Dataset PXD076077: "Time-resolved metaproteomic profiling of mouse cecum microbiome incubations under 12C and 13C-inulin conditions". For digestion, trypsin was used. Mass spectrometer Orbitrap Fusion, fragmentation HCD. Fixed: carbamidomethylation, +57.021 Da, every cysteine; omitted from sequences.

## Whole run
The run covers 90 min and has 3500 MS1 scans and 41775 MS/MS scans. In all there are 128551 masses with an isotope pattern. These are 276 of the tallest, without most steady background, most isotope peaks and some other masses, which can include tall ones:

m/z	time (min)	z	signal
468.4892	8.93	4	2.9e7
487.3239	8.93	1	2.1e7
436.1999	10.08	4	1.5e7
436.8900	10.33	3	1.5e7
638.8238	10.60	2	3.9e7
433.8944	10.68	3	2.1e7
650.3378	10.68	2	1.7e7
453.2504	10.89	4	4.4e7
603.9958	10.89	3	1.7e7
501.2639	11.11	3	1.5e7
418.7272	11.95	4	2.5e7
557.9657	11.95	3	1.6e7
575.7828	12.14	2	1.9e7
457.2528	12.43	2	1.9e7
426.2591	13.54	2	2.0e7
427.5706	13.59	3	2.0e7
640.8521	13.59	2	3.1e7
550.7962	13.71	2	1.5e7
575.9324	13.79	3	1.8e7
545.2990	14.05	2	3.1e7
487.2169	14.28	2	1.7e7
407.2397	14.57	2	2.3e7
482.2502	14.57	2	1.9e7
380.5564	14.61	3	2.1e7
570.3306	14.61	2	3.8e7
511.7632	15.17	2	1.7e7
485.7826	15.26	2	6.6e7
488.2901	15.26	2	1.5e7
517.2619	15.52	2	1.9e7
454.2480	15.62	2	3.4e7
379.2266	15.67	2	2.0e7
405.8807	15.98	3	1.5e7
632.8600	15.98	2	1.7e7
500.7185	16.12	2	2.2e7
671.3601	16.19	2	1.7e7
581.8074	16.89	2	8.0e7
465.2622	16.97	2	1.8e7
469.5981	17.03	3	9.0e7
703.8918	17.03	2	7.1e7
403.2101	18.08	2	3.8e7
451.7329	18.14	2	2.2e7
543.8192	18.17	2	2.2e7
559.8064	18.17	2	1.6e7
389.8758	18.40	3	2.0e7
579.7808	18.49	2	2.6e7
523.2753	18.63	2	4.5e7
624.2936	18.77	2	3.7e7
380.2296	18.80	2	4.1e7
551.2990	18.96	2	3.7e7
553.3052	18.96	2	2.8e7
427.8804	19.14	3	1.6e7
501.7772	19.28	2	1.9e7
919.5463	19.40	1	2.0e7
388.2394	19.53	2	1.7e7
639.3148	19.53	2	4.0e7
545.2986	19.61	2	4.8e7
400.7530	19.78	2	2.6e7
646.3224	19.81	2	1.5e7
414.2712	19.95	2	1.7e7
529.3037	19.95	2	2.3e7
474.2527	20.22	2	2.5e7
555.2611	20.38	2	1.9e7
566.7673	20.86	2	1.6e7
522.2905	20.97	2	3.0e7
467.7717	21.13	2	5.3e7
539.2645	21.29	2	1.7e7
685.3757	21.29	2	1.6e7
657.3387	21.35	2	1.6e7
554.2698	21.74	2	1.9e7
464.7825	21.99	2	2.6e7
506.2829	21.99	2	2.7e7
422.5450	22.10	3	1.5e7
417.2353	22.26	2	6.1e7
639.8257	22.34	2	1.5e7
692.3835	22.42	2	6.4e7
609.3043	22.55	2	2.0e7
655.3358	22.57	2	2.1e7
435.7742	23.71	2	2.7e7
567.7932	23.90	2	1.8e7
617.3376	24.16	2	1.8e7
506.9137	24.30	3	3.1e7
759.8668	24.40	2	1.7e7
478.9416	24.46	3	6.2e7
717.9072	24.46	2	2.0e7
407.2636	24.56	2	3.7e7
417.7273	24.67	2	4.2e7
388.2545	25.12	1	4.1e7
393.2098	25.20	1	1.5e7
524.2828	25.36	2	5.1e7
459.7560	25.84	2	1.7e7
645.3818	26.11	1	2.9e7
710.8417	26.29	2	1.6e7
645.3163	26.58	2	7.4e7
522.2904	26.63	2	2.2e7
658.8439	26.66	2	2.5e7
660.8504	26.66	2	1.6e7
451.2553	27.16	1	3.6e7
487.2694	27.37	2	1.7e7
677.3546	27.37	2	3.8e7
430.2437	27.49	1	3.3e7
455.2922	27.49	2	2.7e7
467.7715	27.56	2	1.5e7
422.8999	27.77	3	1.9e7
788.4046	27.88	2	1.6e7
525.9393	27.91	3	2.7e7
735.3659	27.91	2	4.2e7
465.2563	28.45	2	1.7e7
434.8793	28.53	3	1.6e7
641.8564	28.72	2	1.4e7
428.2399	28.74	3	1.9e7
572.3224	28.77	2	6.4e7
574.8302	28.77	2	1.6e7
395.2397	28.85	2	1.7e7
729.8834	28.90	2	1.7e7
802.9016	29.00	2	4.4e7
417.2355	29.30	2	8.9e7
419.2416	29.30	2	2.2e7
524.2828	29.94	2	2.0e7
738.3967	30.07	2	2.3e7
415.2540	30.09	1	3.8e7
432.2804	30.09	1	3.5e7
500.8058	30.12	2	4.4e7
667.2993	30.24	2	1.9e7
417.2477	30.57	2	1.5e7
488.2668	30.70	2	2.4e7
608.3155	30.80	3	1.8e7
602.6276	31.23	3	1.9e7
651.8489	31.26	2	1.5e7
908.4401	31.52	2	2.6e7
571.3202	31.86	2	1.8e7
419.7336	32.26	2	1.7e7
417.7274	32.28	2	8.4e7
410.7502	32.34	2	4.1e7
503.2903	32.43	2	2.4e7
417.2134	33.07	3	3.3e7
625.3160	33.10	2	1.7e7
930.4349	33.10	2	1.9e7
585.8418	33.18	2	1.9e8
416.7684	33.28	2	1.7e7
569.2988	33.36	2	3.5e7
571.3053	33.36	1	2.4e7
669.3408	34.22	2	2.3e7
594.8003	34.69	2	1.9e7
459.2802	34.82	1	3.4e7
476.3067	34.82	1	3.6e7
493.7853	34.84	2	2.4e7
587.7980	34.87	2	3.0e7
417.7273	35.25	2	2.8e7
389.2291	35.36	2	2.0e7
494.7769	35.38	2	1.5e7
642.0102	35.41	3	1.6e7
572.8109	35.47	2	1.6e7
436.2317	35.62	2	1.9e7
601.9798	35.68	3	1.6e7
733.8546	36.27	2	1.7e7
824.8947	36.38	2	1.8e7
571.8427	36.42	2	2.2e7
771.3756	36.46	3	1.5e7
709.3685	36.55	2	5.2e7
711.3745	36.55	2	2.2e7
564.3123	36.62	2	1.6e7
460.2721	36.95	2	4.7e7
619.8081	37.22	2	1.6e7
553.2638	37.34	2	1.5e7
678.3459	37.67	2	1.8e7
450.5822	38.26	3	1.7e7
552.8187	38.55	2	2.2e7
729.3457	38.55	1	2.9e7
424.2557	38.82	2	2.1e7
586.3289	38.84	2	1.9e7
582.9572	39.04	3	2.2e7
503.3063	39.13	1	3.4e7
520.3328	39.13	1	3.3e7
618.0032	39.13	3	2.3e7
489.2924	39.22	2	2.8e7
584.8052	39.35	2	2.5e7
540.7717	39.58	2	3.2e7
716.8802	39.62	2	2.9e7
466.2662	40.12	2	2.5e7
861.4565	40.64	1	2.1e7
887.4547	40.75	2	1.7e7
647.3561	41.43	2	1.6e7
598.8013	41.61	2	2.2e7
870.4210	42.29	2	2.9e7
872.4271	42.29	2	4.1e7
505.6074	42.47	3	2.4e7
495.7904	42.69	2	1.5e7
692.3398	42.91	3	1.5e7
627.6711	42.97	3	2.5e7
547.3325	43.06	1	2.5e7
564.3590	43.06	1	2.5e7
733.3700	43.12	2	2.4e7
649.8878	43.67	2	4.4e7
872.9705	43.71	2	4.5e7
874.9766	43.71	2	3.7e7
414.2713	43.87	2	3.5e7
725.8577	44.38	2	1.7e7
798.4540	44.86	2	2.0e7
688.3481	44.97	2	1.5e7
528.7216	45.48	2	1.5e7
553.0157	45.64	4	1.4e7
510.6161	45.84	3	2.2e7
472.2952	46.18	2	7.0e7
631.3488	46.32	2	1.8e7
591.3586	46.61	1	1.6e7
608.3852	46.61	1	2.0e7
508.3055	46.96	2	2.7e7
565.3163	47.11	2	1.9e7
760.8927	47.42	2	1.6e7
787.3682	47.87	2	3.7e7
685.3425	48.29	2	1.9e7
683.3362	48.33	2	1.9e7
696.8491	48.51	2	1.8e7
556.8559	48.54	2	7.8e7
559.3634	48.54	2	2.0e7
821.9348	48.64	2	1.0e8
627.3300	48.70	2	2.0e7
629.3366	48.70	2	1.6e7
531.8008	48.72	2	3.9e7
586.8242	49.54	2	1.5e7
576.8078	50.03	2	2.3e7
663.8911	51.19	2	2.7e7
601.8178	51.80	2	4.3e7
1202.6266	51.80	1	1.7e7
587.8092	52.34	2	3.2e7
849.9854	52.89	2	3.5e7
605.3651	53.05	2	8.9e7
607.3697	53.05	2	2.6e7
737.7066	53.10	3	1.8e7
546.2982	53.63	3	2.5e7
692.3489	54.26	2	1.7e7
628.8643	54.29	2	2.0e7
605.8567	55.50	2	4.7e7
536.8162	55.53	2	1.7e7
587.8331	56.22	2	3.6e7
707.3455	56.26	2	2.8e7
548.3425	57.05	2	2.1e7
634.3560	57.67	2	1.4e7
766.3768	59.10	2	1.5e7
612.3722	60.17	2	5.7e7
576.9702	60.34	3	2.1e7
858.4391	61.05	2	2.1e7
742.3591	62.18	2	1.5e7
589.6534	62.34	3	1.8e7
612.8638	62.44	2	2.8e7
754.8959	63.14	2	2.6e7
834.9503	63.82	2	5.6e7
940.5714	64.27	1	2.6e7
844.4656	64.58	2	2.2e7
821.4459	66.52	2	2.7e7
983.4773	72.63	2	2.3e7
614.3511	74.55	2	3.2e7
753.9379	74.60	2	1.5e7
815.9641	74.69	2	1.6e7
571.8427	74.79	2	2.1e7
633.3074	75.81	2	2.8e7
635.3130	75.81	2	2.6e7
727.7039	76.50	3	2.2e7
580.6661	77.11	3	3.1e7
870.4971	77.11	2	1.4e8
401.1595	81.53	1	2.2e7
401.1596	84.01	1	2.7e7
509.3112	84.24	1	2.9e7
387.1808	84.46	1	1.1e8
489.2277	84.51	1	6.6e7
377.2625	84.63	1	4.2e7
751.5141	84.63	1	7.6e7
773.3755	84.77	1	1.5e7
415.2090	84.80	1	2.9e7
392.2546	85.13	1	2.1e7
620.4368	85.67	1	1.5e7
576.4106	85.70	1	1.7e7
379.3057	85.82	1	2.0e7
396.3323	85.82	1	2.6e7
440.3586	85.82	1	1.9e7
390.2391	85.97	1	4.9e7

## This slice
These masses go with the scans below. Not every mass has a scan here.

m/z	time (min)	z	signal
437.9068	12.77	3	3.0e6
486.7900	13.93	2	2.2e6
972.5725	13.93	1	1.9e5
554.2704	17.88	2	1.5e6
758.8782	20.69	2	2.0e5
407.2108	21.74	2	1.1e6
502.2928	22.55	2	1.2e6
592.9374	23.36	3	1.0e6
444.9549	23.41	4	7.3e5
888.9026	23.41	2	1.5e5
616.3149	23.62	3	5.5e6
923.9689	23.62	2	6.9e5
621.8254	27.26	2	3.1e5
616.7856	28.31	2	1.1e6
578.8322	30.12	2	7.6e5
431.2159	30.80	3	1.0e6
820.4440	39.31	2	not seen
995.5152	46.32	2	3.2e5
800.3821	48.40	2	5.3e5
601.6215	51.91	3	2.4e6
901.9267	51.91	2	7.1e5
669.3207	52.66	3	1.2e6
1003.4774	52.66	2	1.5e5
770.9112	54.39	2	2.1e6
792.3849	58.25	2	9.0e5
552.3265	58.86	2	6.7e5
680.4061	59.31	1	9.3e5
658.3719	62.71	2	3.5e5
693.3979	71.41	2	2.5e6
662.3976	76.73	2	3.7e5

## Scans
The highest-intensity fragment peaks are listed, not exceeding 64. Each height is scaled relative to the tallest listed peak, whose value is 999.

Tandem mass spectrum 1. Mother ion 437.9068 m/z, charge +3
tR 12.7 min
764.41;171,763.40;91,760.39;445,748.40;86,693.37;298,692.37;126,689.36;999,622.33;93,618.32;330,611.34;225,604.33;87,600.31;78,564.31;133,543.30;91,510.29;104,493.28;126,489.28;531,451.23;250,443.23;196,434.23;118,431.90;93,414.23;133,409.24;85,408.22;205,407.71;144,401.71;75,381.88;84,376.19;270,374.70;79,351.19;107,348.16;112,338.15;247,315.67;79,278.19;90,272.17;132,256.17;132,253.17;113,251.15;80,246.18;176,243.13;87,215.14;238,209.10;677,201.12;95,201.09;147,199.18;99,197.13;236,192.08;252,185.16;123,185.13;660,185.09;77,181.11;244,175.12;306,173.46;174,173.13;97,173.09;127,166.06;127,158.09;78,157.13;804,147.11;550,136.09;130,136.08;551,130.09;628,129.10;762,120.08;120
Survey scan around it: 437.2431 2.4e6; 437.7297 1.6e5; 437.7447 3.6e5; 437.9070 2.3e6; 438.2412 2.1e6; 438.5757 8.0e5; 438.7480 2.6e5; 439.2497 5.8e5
Annotation:
147.11 y1 +K
246.18 y2 +V
409.24 y3 +Y
510.29 y4 +T
611.34 y5 +T
748.40 y6 +H
374.70 y6^2
414.23 y10^3
209.10 b2 +AH
451.23 b4 +E(+14.02)V
564.31 b5 +L
351.19 b6^2 +H
401.71 b7^2 +T
129.10 y1-18
130.09 y1-17
543.30 y9-18^2
443.23 b8-18^2
181.11 a2
431.90 parent-18^3
136.08 immonium Y
Best match: AHE(+14.02)VLHTTYVK [weak]

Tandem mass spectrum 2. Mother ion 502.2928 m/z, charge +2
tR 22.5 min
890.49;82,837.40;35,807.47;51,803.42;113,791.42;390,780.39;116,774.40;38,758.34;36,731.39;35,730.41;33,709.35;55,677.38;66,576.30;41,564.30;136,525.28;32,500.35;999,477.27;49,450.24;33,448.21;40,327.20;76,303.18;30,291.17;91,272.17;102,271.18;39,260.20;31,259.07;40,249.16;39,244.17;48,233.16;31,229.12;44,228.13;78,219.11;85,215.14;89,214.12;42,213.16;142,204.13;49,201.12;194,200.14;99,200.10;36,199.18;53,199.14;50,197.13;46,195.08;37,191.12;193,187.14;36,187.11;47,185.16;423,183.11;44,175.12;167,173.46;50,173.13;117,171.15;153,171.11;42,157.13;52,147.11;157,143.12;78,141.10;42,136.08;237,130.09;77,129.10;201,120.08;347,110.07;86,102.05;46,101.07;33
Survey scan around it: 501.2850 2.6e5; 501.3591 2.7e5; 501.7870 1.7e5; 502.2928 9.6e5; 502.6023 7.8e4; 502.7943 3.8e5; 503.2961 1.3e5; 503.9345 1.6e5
Annotation:
147.11 y1 +K
204.13 y2 +G
291.17 y3 +S
477.27 y5 +SV
564.30 y6 +S
677.38 y7 +L
791.42 y8 +N
890.49 y9 +V
213.16 b2 +IV
327.20 b3 +N
129.10 y1-18
130.09 y1-17
187.11 y2-17
774.40 y8-17
185.16 a2
Best match: IVNLSSVSGK [very strong]

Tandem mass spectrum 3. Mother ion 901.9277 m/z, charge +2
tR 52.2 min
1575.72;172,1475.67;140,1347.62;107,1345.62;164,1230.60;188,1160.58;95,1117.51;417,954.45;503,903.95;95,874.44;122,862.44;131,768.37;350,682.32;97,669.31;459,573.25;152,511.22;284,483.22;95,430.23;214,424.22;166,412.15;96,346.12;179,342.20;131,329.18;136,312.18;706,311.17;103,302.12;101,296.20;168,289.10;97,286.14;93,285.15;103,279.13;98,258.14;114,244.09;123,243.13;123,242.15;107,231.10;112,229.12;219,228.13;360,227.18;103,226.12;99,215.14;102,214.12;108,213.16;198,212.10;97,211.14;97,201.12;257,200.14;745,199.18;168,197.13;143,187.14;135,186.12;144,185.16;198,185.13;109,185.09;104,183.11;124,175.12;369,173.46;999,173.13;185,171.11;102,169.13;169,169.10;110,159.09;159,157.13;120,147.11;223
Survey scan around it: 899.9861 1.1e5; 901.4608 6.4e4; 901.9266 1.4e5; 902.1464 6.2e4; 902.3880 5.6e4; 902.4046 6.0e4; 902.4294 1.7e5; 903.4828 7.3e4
Annotation:
175.12 y1 +R
312.18 y2 +H
669.31 y6
768.37 y7 +V
954.45 y8 +W
1117.51 y9 +Y
1230.60 y10 +L
1345.62 y11 +D
1575.72 y13 +TE
228.13 b2 +NI
329.18 b3 +T
573.25 b5 +ED
311.17 b3-18
200.14 a2
346.12 int TED
159.09 immonium W
Best match: NITEDLYWVGANDHR [very strong]

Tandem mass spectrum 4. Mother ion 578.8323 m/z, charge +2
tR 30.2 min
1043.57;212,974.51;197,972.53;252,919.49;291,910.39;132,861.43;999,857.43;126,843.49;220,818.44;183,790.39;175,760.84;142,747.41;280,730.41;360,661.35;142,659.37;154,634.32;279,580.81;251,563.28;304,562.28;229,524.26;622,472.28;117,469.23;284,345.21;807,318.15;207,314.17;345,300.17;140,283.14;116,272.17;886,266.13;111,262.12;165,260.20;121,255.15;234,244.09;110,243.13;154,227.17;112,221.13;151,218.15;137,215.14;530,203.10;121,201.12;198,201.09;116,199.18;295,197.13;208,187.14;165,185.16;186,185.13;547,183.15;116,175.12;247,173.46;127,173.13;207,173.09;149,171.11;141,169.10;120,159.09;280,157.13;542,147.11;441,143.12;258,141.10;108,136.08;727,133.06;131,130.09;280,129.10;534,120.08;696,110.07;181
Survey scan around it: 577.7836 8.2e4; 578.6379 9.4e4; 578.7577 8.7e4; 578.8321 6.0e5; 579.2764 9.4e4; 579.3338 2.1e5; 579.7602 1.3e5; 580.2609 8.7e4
Annotation:
147.11 y1 +K
345.21 y3 +PT
659.37 y6 +NSI
730.41 y7 +A
843.49 y8 +L
972.53 y9 +E
1043.57 y10 +A
185.13 b2 +IA
314.17 b3 +E
129.10 y1-18
130.09 y1-17
157.13 a2
Best match: IAELANSIPTK [very strong]

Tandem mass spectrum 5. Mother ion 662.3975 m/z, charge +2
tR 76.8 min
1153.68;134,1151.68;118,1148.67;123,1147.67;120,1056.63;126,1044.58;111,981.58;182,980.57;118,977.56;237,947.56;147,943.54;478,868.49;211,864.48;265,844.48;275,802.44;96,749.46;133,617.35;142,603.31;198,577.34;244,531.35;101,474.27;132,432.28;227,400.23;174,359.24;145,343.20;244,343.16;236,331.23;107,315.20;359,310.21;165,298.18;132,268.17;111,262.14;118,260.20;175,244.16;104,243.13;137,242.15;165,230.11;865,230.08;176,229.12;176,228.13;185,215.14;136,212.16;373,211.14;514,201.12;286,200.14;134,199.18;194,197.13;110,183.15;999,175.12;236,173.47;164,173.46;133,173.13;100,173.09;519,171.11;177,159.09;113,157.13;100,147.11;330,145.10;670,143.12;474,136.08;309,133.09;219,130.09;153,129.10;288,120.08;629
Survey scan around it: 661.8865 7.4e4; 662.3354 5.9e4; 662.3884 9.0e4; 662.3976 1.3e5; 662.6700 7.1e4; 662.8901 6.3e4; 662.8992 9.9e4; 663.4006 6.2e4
Annotation:
147.11 y1 +K
262.14 y2 +D
617.35 y5 +LEL
844.48 y7 +NL
943.54 y8 +V
1056.63 y9 +I
1153.68 y10 +P
577.34 y10^2
171.11 b2 +GL
268.17 b3 +P
129.10 y1-18
130.09 y1-17
143.12 a2
Best match: GLPIVNLLELDK [very strong]

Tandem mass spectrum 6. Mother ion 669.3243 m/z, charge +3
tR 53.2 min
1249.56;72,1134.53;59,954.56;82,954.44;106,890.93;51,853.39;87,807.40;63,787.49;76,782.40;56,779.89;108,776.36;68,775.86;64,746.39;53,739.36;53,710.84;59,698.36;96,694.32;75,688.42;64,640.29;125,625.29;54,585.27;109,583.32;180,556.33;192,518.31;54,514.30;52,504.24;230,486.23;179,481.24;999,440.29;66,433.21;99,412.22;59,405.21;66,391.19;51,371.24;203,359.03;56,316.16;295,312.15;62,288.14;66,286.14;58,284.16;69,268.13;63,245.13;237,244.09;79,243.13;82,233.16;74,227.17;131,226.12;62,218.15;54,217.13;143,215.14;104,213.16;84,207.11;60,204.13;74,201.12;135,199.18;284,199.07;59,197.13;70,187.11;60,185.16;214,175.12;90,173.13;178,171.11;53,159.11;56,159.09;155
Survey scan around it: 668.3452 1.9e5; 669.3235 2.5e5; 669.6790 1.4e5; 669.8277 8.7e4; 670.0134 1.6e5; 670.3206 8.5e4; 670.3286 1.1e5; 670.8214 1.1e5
Annotation:
175.12 y1 +R
391.19 y3 +SE
585.27 y5 +GH
698.36 y6 +I
486.23 y8^2 +CI
1134.53 y9 +Y
1249.56 y10 +D
625.29 y10^2
775.86 y13^2 +MGI
213.16 b2 +VL
954.44 y8-17
185.16 a2
776.36 y13^2 M+1
Best match: VLNEMGIDYCIIGHSER [strong]

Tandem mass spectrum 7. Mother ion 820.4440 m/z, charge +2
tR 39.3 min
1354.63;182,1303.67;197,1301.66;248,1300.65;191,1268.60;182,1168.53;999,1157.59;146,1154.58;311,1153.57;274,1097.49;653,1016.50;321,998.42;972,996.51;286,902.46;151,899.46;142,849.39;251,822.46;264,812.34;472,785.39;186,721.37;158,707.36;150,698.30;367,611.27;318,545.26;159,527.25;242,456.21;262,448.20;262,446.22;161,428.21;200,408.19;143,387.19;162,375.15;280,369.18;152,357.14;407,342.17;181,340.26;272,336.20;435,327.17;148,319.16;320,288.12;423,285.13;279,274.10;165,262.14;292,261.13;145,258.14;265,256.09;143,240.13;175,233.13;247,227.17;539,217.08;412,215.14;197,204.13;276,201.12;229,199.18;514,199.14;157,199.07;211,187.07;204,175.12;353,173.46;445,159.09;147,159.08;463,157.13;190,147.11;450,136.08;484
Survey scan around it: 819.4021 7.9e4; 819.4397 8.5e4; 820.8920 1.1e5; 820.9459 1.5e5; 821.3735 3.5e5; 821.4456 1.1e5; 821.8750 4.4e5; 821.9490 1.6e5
Annotation:
147.11 y1 +K
262.14 y2 +D
902.46 y8
1016.50 y9 +N
1153.57 y10 +H
707.36 y12^2 +LF
227.17 b2 +II
340.26 b3 +L
199.18 a2
1154.58 y10 M+1
Best match: IILFHNGVIQQDDK [very strong]

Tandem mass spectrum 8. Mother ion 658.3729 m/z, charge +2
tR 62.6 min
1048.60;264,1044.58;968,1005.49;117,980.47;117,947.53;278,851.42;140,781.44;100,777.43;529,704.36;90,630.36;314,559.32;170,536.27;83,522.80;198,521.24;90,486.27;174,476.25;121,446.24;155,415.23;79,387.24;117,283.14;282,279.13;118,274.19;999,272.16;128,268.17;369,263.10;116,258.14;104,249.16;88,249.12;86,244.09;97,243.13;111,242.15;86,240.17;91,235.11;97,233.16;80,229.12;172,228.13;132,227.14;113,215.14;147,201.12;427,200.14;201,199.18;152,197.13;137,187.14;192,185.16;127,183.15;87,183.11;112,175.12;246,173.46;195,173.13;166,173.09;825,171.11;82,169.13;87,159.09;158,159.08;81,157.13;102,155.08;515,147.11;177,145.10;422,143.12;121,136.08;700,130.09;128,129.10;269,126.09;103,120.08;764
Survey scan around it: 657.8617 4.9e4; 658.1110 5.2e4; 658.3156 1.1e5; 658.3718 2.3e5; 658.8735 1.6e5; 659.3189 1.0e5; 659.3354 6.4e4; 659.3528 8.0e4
Annotation:
175.12 y1 +R
274.19 y2 +V
446.24 y4 +GD
559.32 y5 +I
630.36 y6 +A
777.43 y7 +F
947.53 y9 +GI
1044.58 y10 +P
522.80 y10^2
173.09 b2 +TA
272.16 b3 +V
155.08 b2-18
145.10 a2
143.12 int AV-28
169.13 int VP-28
171.11 int AV
197.13 int VP
242.15 int AIG
268.17 int AVP
415.23 int PGIF
486.27 int PGIFA
120.08 immonium F
Best match: TAVPGIFAIGDVR [very strong]

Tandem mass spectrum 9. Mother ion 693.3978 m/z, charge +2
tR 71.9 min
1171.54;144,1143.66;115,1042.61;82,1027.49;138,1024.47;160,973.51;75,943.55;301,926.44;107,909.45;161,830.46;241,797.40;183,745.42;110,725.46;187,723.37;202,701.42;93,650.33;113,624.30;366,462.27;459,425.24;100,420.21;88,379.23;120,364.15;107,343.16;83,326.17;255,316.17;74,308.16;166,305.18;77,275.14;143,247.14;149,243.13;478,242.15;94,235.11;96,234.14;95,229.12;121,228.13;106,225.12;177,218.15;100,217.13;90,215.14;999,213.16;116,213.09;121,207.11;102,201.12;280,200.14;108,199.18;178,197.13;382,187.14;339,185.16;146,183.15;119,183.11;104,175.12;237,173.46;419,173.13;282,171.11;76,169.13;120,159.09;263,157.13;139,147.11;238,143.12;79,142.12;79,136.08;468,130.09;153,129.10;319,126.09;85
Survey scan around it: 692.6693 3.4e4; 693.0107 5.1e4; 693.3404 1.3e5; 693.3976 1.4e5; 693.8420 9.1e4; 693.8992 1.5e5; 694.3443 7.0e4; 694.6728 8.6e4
Annotation:
147.11 y1 +K
701.42 y6
830.46 y7 +E
943.55 y8 +L
1042.61 y9 +V
1143.66 y10 +T
243.13 b2 +EL
129.10 y1-18
130.09 y1-17
225.12 b2-18
326.17 b3-18
425.24 b4-18
215.14 a2
343.16 int LND
Best match: ELTVLELNDLVK [strong]
Likely interfering peptide: ELLTEFGMPFAK [z=2] - y2 218.15, y4 462.27, y6 650.33, y7 797.40, y8 926.44, y9 1027.49

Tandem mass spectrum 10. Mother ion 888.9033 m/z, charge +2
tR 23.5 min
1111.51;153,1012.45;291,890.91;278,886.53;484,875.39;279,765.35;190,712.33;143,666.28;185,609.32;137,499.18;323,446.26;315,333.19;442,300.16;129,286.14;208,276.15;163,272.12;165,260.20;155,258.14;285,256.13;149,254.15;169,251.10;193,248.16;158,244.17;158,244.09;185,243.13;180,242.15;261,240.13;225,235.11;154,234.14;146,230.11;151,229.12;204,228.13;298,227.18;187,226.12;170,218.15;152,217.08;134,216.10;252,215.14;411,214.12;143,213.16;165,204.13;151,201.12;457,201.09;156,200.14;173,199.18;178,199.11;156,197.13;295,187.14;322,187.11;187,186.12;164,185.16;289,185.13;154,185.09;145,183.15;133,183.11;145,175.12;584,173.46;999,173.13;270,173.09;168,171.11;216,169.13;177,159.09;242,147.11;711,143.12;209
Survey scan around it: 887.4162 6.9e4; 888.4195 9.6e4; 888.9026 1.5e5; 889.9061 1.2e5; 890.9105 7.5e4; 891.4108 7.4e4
Annotation:
147.11 y1 +K
333.19 y2 +W
712.33 y5 +ESY
875.39 y6 +Y
1012.45 y7 +H
1111.51 y8 +V
171.11 b2 +VA
286.14 b3 +D
666.28 b6 +EHN
765.35 b7 +V
143.12 a2
258.14 a3
159.09 immonium W
Best match: VADEHNVHYESYWK [very strong]

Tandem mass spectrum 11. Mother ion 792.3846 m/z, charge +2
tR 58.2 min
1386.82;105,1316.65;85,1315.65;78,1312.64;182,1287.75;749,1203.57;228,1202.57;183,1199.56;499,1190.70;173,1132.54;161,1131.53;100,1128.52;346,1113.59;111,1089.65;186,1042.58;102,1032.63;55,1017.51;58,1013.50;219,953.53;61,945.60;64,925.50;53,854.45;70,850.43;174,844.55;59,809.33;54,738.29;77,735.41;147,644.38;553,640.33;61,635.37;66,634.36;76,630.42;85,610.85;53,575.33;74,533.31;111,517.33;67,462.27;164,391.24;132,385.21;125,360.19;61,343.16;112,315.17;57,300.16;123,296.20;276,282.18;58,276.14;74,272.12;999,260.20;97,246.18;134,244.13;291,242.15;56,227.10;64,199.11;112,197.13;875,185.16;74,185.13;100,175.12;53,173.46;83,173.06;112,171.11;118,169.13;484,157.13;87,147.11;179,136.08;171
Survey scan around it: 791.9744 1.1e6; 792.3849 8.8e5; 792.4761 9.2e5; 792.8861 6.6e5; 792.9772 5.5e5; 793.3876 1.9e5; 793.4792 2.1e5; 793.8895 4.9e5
Annotation:
147.11 y1 +K
260.20 y2 +L
391.24 y3 +M
462.27 y4 +A
533.31 y5 +A
634.36 y6 +T
735.41 y7 +T
850.43 y8 +D
1013.50 y9 +Y
1128.52 y10 +D
1199.56 y11 +A
1312.64 y12 +I
173.06 b2 +DG
272.12 b3 +V
385.21 b4 +I
244.13 a3
300.16 int IAD
136.08 immonium Y
Best match: DGVIADYDTTAAMLK [very strong]

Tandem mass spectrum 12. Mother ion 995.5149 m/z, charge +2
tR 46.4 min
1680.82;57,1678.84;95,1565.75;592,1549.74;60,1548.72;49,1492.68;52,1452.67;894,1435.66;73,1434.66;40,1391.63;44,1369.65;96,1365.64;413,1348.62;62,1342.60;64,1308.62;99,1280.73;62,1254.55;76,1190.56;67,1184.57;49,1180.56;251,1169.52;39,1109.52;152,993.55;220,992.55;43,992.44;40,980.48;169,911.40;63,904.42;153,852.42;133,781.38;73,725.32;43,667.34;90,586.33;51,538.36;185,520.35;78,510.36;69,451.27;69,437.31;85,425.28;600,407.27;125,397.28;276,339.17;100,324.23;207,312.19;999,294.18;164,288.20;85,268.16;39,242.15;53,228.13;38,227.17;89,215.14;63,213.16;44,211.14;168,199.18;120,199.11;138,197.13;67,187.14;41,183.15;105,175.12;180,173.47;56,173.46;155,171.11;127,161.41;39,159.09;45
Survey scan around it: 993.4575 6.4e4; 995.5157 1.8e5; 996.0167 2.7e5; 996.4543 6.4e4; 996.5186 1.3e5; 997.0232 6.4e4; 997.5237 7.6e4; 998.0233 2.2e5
Annotation:
175.12 y1 +R
288.20 y2 +I
451.27 y3 +Y
667.34 y5 +SE
781.38 y6 +N
852.42 y7 +A
980.48 y8 +Q
1109.52 y9 +E
1180.56 y10 +A
1308.62 y11 +Q
1365.64 y12 +G
1452.67 y13 +S
1565.75 y14 +I
1678.84 y15 +I
199.11 b2 +TP
312.19 b3 +L
425.28 b4 +I
538.36 b5 +I
1348.62 y12-17
1434.66 y13-18
1548.72 y14-17
294.18 b3-18
407.27 b4-18
520.35 b5-18
171.11 a2
397.28 a4
510.36 a5
183.15 int PL-28
199.18 int LI-28
211.14 int PL
227.17 int LI
324.23 int PLI
437.31 int PLII
Best match: TPLIISGQAEQANSEYIR [very strong]

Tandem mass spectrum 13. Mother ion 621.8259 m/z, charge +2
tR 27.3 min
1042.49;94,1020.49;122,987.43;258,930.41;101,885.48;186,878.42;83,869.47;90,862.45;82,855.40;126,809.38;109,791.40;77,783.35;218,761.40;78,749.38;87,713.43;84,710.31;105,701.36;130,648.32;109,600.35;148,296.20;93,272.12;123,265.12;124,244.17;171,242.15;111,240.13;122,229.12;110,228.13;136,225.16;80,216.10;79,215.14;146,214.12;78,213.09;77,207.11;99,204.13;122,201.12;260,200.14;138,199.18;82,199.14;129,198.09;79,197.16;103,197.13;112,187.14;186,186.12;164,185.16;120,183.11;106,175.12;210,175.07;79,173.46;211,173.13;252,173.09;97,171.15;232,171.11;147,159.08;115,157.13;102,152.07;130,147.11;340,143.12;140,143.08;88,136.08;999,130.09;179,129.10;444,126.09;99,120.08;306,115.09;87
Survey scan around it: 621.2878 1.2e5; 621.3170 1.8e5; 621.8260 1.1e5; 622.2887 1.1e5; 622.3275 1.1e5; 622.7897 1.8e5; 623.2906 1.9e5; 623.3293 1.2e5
Annotation:
175.12 y1 +R
600.35 y6
713.43 y7 +I
885.48 y9 +GD
143.08 b2 +AA
115.09 a2
Best match: AAGSAGDITGGLPR [strong]

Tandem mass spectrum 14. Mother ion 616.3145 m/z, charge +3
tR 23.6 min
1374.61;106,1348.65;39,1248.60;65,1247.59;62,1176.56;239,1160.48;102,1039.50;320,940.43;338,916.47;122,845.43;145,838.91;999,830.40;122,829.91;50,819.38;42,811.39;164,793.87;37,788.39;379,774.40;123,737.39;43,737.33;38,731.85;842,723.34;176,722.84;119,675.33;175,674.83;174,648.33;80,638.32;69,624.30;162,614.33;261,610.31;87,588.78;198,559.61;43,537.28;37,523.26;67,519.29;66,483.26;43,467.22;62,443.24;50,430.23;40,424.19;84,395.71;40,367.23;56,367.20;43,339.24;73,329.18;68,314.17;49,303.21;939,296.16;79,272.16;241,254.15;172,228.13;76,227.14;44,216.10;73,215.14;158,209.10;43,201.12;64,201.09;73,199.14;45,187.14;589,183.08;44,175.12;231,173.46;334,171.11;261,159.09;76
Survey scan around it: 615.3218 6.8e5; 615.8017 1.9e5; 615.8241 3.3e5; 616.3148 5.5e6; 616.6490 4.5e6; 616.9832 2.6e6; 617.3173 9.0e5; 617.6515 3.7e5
Annotation:
175.12 y1 +R
519.29 y4 +TKN(+0.98)
648.33 y5 +E
811.39 y6 +Y
940.43 y7 +E
1039.50 y8 +V
1176.56 y9 +H
588.78 y9^2
1247.59 y10 +A
624.30 y10^2
1348.65 y11 +T
674.83 y11^2
731.85 y12^2 +N
788.39 y13^2 +I
838.91 y14^2 +T
559.61 y14^3
171.11 b2 +GI
272.16 b3 +T
722.84 y12-18^2
723.34 y12-17^2
829.91 y14-18^2
830.40 y14-17^2
254.15 b3-18
367.23 b4-18
395.71 b8-18^2
610.31 parent-18^3
187.14 int IT-28
209.10 int AH
215.14 int IT
216.10 int NT
228.13 int IN
329.18 int TIN
424.19 int NTAH
430.23 int TINT
675.33 y11^2 M+1
1248.60 y10 M+1
Best match: GITINTAHVEYETKN(+0.98)R [strong]

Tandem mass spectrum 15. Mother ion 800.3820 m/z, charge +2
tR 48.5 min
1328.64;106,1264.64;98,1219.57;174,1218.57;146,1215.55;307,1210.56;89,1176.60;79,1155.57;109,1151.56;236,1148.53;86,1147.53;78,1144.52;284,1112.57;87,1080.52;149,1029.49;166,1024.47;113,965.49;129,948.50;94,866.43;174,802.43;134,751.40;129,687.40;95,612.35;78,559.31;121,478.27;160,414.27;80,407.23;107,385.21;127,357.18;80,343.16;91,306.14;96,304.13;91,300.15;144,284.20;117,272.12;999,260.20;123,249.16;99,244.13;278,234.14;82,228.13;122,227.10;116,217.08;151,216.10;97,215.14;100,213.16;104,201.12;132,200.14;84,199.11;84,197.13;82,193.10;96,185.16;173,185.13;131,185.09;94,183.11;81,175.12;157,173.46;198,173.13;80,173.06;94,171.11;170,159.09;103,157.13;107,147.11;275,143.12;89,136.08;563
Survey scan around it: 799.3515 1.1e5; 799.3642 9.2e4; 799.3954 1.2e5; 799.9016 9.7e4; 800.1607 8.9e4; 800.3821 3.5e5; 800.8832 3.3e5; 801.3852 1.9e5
Against scan 11, this peptide measures about 15.99 Da heavier. The peaks in common include that scan's b2, b3, b4, y1 and y2. Moved by the same mass: scan 11's y3 to 407.23, y4 to 478.27, y7 to 751.40, y8 to 866.43, y9 to 1029.49.
Annotation:
147.11 y1 +K
260.20 y2 +L
407.23 y3 +M(+15.99)
478.27 y4 +A
751.40 y7 +TTA
866.43 y8 +D
1029.49 y9 +Y
1144.52 y10 +D
1215.55 y11 +A
1328.64 y12 +I
173.06 b2 +DG
272.12 b3 +V
385.21 b4 +I
414.27 y4-64
687.40 y7-64
802.43 y8-64
965.49 y9-64
1080.52 y10-64
1151.56 y11-64
1264.64 y12-64
244.13 a3
157.13 int IA-28
185.13 int IA
185.16 int VI-28
213.16 int VI
217.08 int DT
284.20 int VIA
300.15 int IAD
136.08 immonium Y
Best match: DGVIADYDTTAAM(+15.99)LK [very strong]

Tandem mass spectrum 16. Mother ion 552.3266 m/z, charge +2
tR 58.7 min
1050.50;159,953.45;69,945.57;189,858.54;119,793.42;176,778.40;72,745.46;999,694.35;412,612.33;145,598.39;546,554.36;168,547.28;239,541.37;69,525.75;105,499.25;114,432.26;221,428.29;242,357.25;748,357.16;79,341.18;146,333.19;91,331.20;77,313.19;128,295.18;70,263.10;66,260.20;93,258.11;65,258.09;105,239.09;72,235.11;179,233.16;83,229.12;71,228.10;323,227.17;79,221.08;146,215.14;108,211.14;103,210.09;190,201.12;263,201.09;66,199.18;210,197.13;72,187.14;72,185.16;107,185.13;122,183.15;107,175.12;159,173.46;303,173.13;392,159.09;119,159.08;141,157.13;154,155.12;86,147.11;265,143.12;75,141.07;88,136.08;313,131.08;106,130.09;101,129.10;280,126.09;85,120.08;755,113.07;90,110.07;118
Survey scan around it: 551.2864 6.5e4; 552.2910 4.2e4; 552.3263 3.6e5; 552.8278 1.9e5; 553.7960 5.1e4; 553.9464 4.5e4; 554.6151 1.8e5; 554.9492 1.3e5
Annotation:
147.11 y1 +K
260.20 y2 +L
357.25 y3 +P
428.29 y4 +A
541.37 y5 +L
598.39 y6 +G
745.46 y7 +F
858.54 y8 +I
945.57 y9 +S
159.08 b2 +GT
129.10 y1-18
130.09 y1-17
141.07 b2-18
228.10 b3-18
341.18 b4-18
131.08 a2
157.13 int LA-28
173.13 int SI-28
183.15 int PL-28
185.13 int LA
201.12 int SI
211.14 int PL
120.08 immonium F
Best match: GTSIFGLAPLK [very strong]

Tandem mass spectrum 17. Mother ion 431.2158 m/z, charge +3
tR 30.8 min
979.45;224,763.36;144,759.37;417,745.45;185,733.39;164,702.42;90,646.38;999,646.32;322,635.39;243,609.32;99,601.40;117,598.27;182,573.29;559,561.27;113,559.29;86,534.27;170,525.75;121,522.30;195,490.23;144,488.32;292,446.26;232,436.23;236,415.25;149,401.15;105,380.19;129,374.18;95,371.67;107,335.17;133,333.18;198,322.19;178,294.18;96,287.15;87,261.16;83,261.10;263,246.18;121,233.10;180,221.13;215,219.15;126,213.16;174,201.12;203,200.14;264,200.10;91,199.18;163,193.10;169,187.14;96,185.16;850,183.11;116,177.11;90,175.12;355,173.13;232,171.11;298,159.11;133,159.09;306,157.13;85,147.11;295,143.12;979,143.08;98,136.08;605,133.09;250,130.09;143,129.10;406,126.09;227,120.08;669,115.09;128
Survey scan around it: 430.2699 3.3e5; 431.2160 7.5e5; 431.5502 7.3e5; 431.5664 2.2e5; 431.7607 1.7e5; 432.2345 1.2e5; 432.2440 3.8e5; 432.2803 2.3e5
Annotation:
175.12 y1 +R
322.19 y2 +F
436.23 y3 +N
573.29 y4 +H
287.15 y4^2
759.37 y5 +W
380.19 y5^2
979.45 y7 +GY
490.23 y7^2
525.75 y8^2 +A
561.27 y9^2 +A
171.11 b2 +AV
371.67 y5-17^2
143.12 a2
646.32 parent^2
200.10 int AAG
120.08 immonium F
136.08 immonium Y
159.09 immonium W
Best match: AVAAGYWHNFR [very strong]

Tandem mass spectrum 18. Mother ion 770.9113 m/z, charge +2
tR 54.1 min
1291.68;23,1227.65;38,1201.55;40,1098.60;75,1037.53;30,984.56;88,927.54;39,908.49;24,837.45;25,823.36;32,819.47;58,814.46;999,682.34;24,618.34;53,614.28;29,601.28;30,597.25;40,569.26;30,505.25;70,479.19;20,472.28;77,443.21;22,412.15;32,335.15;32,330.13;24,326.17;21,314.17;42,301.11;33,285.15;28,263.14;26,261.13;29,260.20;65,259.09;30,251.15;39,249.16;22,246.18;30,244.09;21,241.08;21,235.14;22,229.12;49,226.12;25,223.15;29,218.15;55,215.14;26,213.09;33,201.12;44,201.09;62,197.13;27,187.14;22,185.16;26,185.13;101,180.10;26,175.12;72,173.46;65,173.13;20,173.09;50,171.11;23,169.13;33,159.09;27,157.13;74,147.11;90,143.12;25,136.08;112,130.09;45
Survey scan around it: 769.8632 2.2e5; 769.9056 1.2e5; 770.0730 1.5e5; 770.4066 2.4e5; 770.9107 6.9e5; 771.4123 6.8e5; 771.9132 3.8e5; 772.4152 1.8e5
Annotation:
175.12 y1 +R
335.15 y2 +C
505.25 y4 +GI
618.34 y5 +L
814.46 y7 +PV
927.54 y8 +I
984.56 y9 +G
1098.60 y10 +N
1227.65 y11 +E
185.13 b2 +LA
314.17 b3 +E
443.21 b4 +E
614.28 b6 +NG
597.25 b6-17
157.13 a2
143.12 int GI-28
169.13 int PV-28
171.11 int GI
173.09 int AE-28
197.13 int PV
201.09 int AE
241.08 int EE-18
244.09 int EN
259.09 int EE
285.15 int NGI
301.11 int ENG
330.13 int AEE
Best match: LAEENGIPVLGICR [very strong]

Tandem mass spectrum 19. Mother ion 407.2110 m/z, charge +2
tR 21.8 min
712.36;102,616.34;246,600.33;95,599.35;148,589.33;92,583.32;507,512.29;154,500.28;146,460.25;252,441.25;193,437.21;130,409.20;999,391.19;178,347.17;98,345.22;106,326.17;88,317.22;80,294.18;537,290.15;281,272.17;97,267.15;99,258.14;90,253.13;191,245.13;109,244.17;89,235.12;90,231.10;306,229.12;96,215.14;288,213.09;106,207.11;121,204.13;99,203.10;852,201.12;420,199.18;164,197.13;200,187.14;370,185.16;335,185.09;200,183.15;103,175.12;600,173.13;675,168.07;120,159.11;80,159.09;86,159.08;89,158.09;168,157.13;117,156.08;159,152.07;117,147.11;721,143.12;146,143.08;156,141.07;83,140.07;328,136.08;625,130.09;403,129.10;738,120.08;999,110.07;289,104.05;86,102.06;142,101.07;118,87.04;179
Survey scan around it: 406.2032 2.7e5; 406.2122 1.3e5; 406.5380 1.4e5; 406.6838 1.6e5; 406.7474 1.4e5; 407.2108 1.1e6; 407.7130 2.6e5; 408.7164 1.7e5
Annotation:
147.11 y1 +K
294.18 y2 +F
441.25 y3 +F
512.29 y4 +A
583.32 y5 +A
712.36 y6 +E
231.10 b2 +TE
129.10 y1-18
130.09 y1-17
213.09 b2-18
203.10 a2
290.15 int AAF
437.21 int AAFF
102.06 immonium E
120.08 immonium F
Best match: TEAAFFK [very strong]

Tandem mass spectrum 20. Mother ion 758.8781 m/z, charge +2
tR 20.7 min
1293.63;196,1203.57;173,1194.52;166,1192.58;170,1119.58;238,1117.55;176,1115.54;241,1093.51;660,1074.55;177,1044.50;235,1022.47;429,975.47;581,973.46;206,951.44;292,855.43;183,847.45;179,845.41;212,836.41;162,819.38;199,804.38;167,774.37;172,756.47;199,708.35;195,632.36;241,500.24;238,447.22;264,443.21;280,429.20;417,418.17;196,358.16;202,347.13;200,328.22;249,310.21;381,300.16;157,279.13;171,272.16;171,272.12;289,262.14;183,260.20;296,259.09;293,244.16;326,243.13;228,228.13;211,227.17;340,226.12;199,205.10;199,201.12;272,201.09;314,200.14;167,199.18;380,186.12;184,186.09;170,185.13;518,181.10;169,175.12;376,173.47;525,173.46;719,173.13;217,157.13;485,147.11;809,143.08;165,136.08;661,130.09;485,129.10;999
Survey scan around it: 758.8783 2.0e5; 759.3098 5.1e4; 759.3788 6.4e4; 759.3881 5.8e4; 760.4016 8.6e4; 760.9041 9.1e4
Annotation:
147.11 y1 +K
262.14 y2 +D
447.22 y4 +AN
975.47 y9
1203.57 y11 +EV
185.13 b2 +AL
443.21 b4 +EE
129.10 y1-18
130.09 y1-17
157.13 a2
358.16 int EEV
Best match: ALEEVGD(+14.02)KVDANDK [weak]; alternatively ALEEVGDKVD(+14.02)ANDK [weak]
The fragments leave the site open.

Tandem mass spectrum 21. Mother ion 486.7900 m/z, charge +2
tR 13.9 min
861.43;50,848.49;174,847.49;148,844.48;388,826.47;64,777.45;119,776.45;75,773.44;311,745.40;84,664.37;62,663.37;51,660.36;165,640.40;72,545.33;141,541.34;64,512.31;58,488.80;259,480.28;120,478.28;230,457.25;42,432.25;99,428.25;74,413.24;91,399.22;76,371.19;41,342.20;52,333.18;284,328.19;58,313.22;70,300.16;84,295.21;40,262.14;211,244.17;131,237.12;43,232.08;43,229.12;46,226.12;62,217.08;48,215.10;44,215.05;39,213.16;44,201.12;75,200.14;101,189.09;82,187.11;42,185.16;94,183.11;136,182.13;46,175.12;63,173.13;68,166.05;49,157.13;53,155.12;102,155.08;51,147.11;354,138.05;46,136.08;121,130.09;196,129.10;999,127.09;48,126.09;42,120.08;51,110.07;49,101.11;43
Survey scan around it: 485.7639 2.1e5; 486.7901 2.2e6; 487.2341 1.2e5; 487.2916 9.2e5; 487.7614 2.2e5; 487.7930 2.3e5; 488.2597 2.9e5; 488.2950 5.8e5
Annotation:
147.11 y1 +K
262.14 y2 +D
333.18 y3 +A
432.25 y4 +V
545.33 y5 +L
660.36 y6 +D
773.44 y7 +I
844.48 y8 +A
200.14 b2 +KA
313.22 b3 +I
428.25 b4 +D
541.34 b5 +L
640.40 b6 +V
826.47 b8 +AD
129.10 y1-18
130.09 y1-17
182.13 b2-18
183.11 b2-17
295.21 b3-18
101.11 a1
478.28 parent-17^2
185.16 int LV-28
201.12 int ID-28
213.16 int LV
229.12 int ID
300.16 int AID
328.19 int DLV
342.20 int IDL
399.22 int DLVA
413.24 int AIDL
Best match: KAIDLVADK [very strong]

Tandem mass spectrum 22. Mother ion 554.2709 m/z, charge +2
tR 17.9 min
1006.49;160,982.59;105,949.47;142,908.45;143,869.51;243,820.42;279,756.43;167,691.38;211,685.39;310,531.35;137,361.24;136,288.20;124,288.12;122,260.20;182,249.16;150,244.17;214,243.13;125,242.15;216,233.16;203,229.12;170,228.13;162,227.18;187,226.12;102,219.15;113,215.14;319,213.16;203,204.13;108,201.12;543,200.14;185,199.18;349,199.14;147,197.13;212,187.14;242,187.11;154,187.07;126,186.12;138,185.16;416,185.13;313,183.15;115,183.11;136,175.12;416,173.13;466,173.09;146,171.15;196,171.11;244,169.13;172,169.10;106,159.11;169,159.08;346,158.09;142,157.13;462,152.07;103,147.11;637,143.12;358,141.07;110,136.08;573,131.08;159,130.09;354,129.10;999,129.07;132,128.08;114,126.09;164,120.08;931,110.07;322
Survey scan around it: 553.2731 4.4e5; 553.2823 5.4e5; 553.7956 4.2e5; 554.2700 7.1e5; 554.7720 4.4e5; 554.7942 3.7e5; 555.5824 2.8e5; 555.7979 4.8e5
Annotation:
147.11 y1 +K
260.20 y2 +I
361.24 y3 +T
531.35 y5 +GL
691.38 y6 +C
820.42 y7 +E
949.47 y8 +E
1006.49 y9 +G
159.08 b2 +TG
288.12 b3 +E
129.10 y1-18
130.09 y1-17
141.07 b2-18
131.08 a2
Best match: TGEECGLTIK [very strong]

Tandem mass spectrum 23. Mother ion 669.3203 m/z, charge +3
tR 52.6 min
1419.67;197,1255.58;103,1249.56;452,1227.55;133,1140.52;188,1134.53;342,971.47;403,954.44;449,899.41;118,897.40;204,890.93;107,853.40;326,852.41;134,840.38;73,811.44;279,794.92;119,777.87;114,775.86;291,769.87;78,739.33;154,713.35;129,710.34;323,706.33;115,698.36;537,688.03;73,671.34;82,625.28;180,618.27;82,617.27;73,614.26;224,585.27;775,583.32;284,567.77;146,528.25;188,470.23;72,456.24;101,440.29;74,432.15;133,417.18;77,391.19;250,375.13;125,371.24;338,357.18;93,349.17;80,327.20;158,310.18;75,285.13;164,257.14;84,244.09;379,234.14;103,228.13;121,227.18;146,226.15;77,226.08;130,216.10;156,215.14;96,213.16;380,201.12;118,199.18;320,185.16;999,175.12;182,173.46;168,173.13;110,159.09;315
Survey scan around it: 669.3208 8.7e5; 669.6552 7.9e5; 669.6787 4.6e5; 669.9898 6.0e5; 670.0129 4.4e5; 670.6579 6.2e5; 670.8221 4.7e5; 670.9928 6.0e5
Same precursor as scan 6. Recurring here: scan 6's y1, y3, y5, y6, y9, y10, y10^2 and y13^2.
Annotation:
175.12 y1 +R
391.19 y3 +SE
528.25 y4 +H
585.27 y5 +G
698.36 y6 +I
811.44 y7 +I
971.47 y8 +C
1134.53 y9 +Y
567.77 y9^2
1249.56 y10 +D
625.28 y10^2
1419.67 y12 +GI
710.34 y12^2
775.86 y13^2 +M
840.38 y14^2 +E
897.40 y15^2 +N
213.16 b2 +VL
327.20 b3 +N
456.24 b4 +E
954.44 y8-17
310.18 b3-17
185.16 a2
199.18 int II-28
216.10 int NE-28
226.08 int NE-18
227.18 int II
228.13 int LN
244.09 int NE
357.18 int LNE
375.13 int NEM
417.18 int MGID
432.15 int NEMG
Best match: VLNEMGIDYCIIGHSER [very strong]

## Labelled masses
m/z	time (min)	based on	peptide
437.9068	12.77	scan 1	AHE(+14.02)VLHTTYVK (only a guess)
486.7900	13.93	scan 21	KAIDLVADK
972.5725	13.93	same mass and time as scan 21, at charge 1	KAIDLVADK
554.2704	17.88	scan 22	TGEECGLTIK
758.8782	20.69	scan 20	ALEEVGD(+14.02)KVDANDK (site uncertain)
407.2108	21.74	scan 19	TEAAFFK
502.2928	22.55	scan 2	IVNLSSVSGK
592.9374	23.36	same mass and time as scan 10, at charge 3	VADEHNVHYESYWK
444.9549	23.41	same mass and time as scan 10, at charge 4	VADEHNVHYESYWK
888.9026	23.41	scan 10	VADEHNVHYESYWK
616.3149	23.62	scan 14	GITINTAHVEYETKN(+0.98)R
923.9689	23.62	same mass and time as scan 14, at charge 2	GITINTAHVEYETKN(+0.98)R
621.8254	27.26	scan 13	AAGSAGDITGGLPR
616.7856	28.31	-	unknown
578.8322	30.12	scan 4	IAELANSIPTK
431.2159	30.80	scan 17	AVAAGYWHNFR
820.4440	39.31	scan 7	IILFHNGVIQQDDK
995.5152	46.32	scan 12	TPLIISGQAEQANSEYIR
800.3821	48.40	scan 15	DGVIADYDTTAAM(+15.99)LK
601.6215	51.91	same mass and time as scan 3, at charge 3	NITEDLYWVGANDHR
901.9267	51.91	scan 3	NITEDLYWVGANDHR
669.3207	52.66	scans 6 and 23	VLNEMGIDYCIIGHSER
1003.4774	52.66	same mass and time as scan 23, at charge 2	VLNEMGIDYCIIGHSER
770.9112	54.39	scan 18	LAEENGIPVLGICR
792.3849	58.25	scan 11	DGVIADYDTTAAMLK
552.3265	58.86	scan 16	GTSIFGLAPLK
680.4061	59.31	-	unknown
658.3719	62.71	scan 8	TAVPGIFAIGDVR
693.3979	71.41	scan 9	ELTVLELNDLVK
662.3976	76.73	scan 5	GLPIVNLLELDK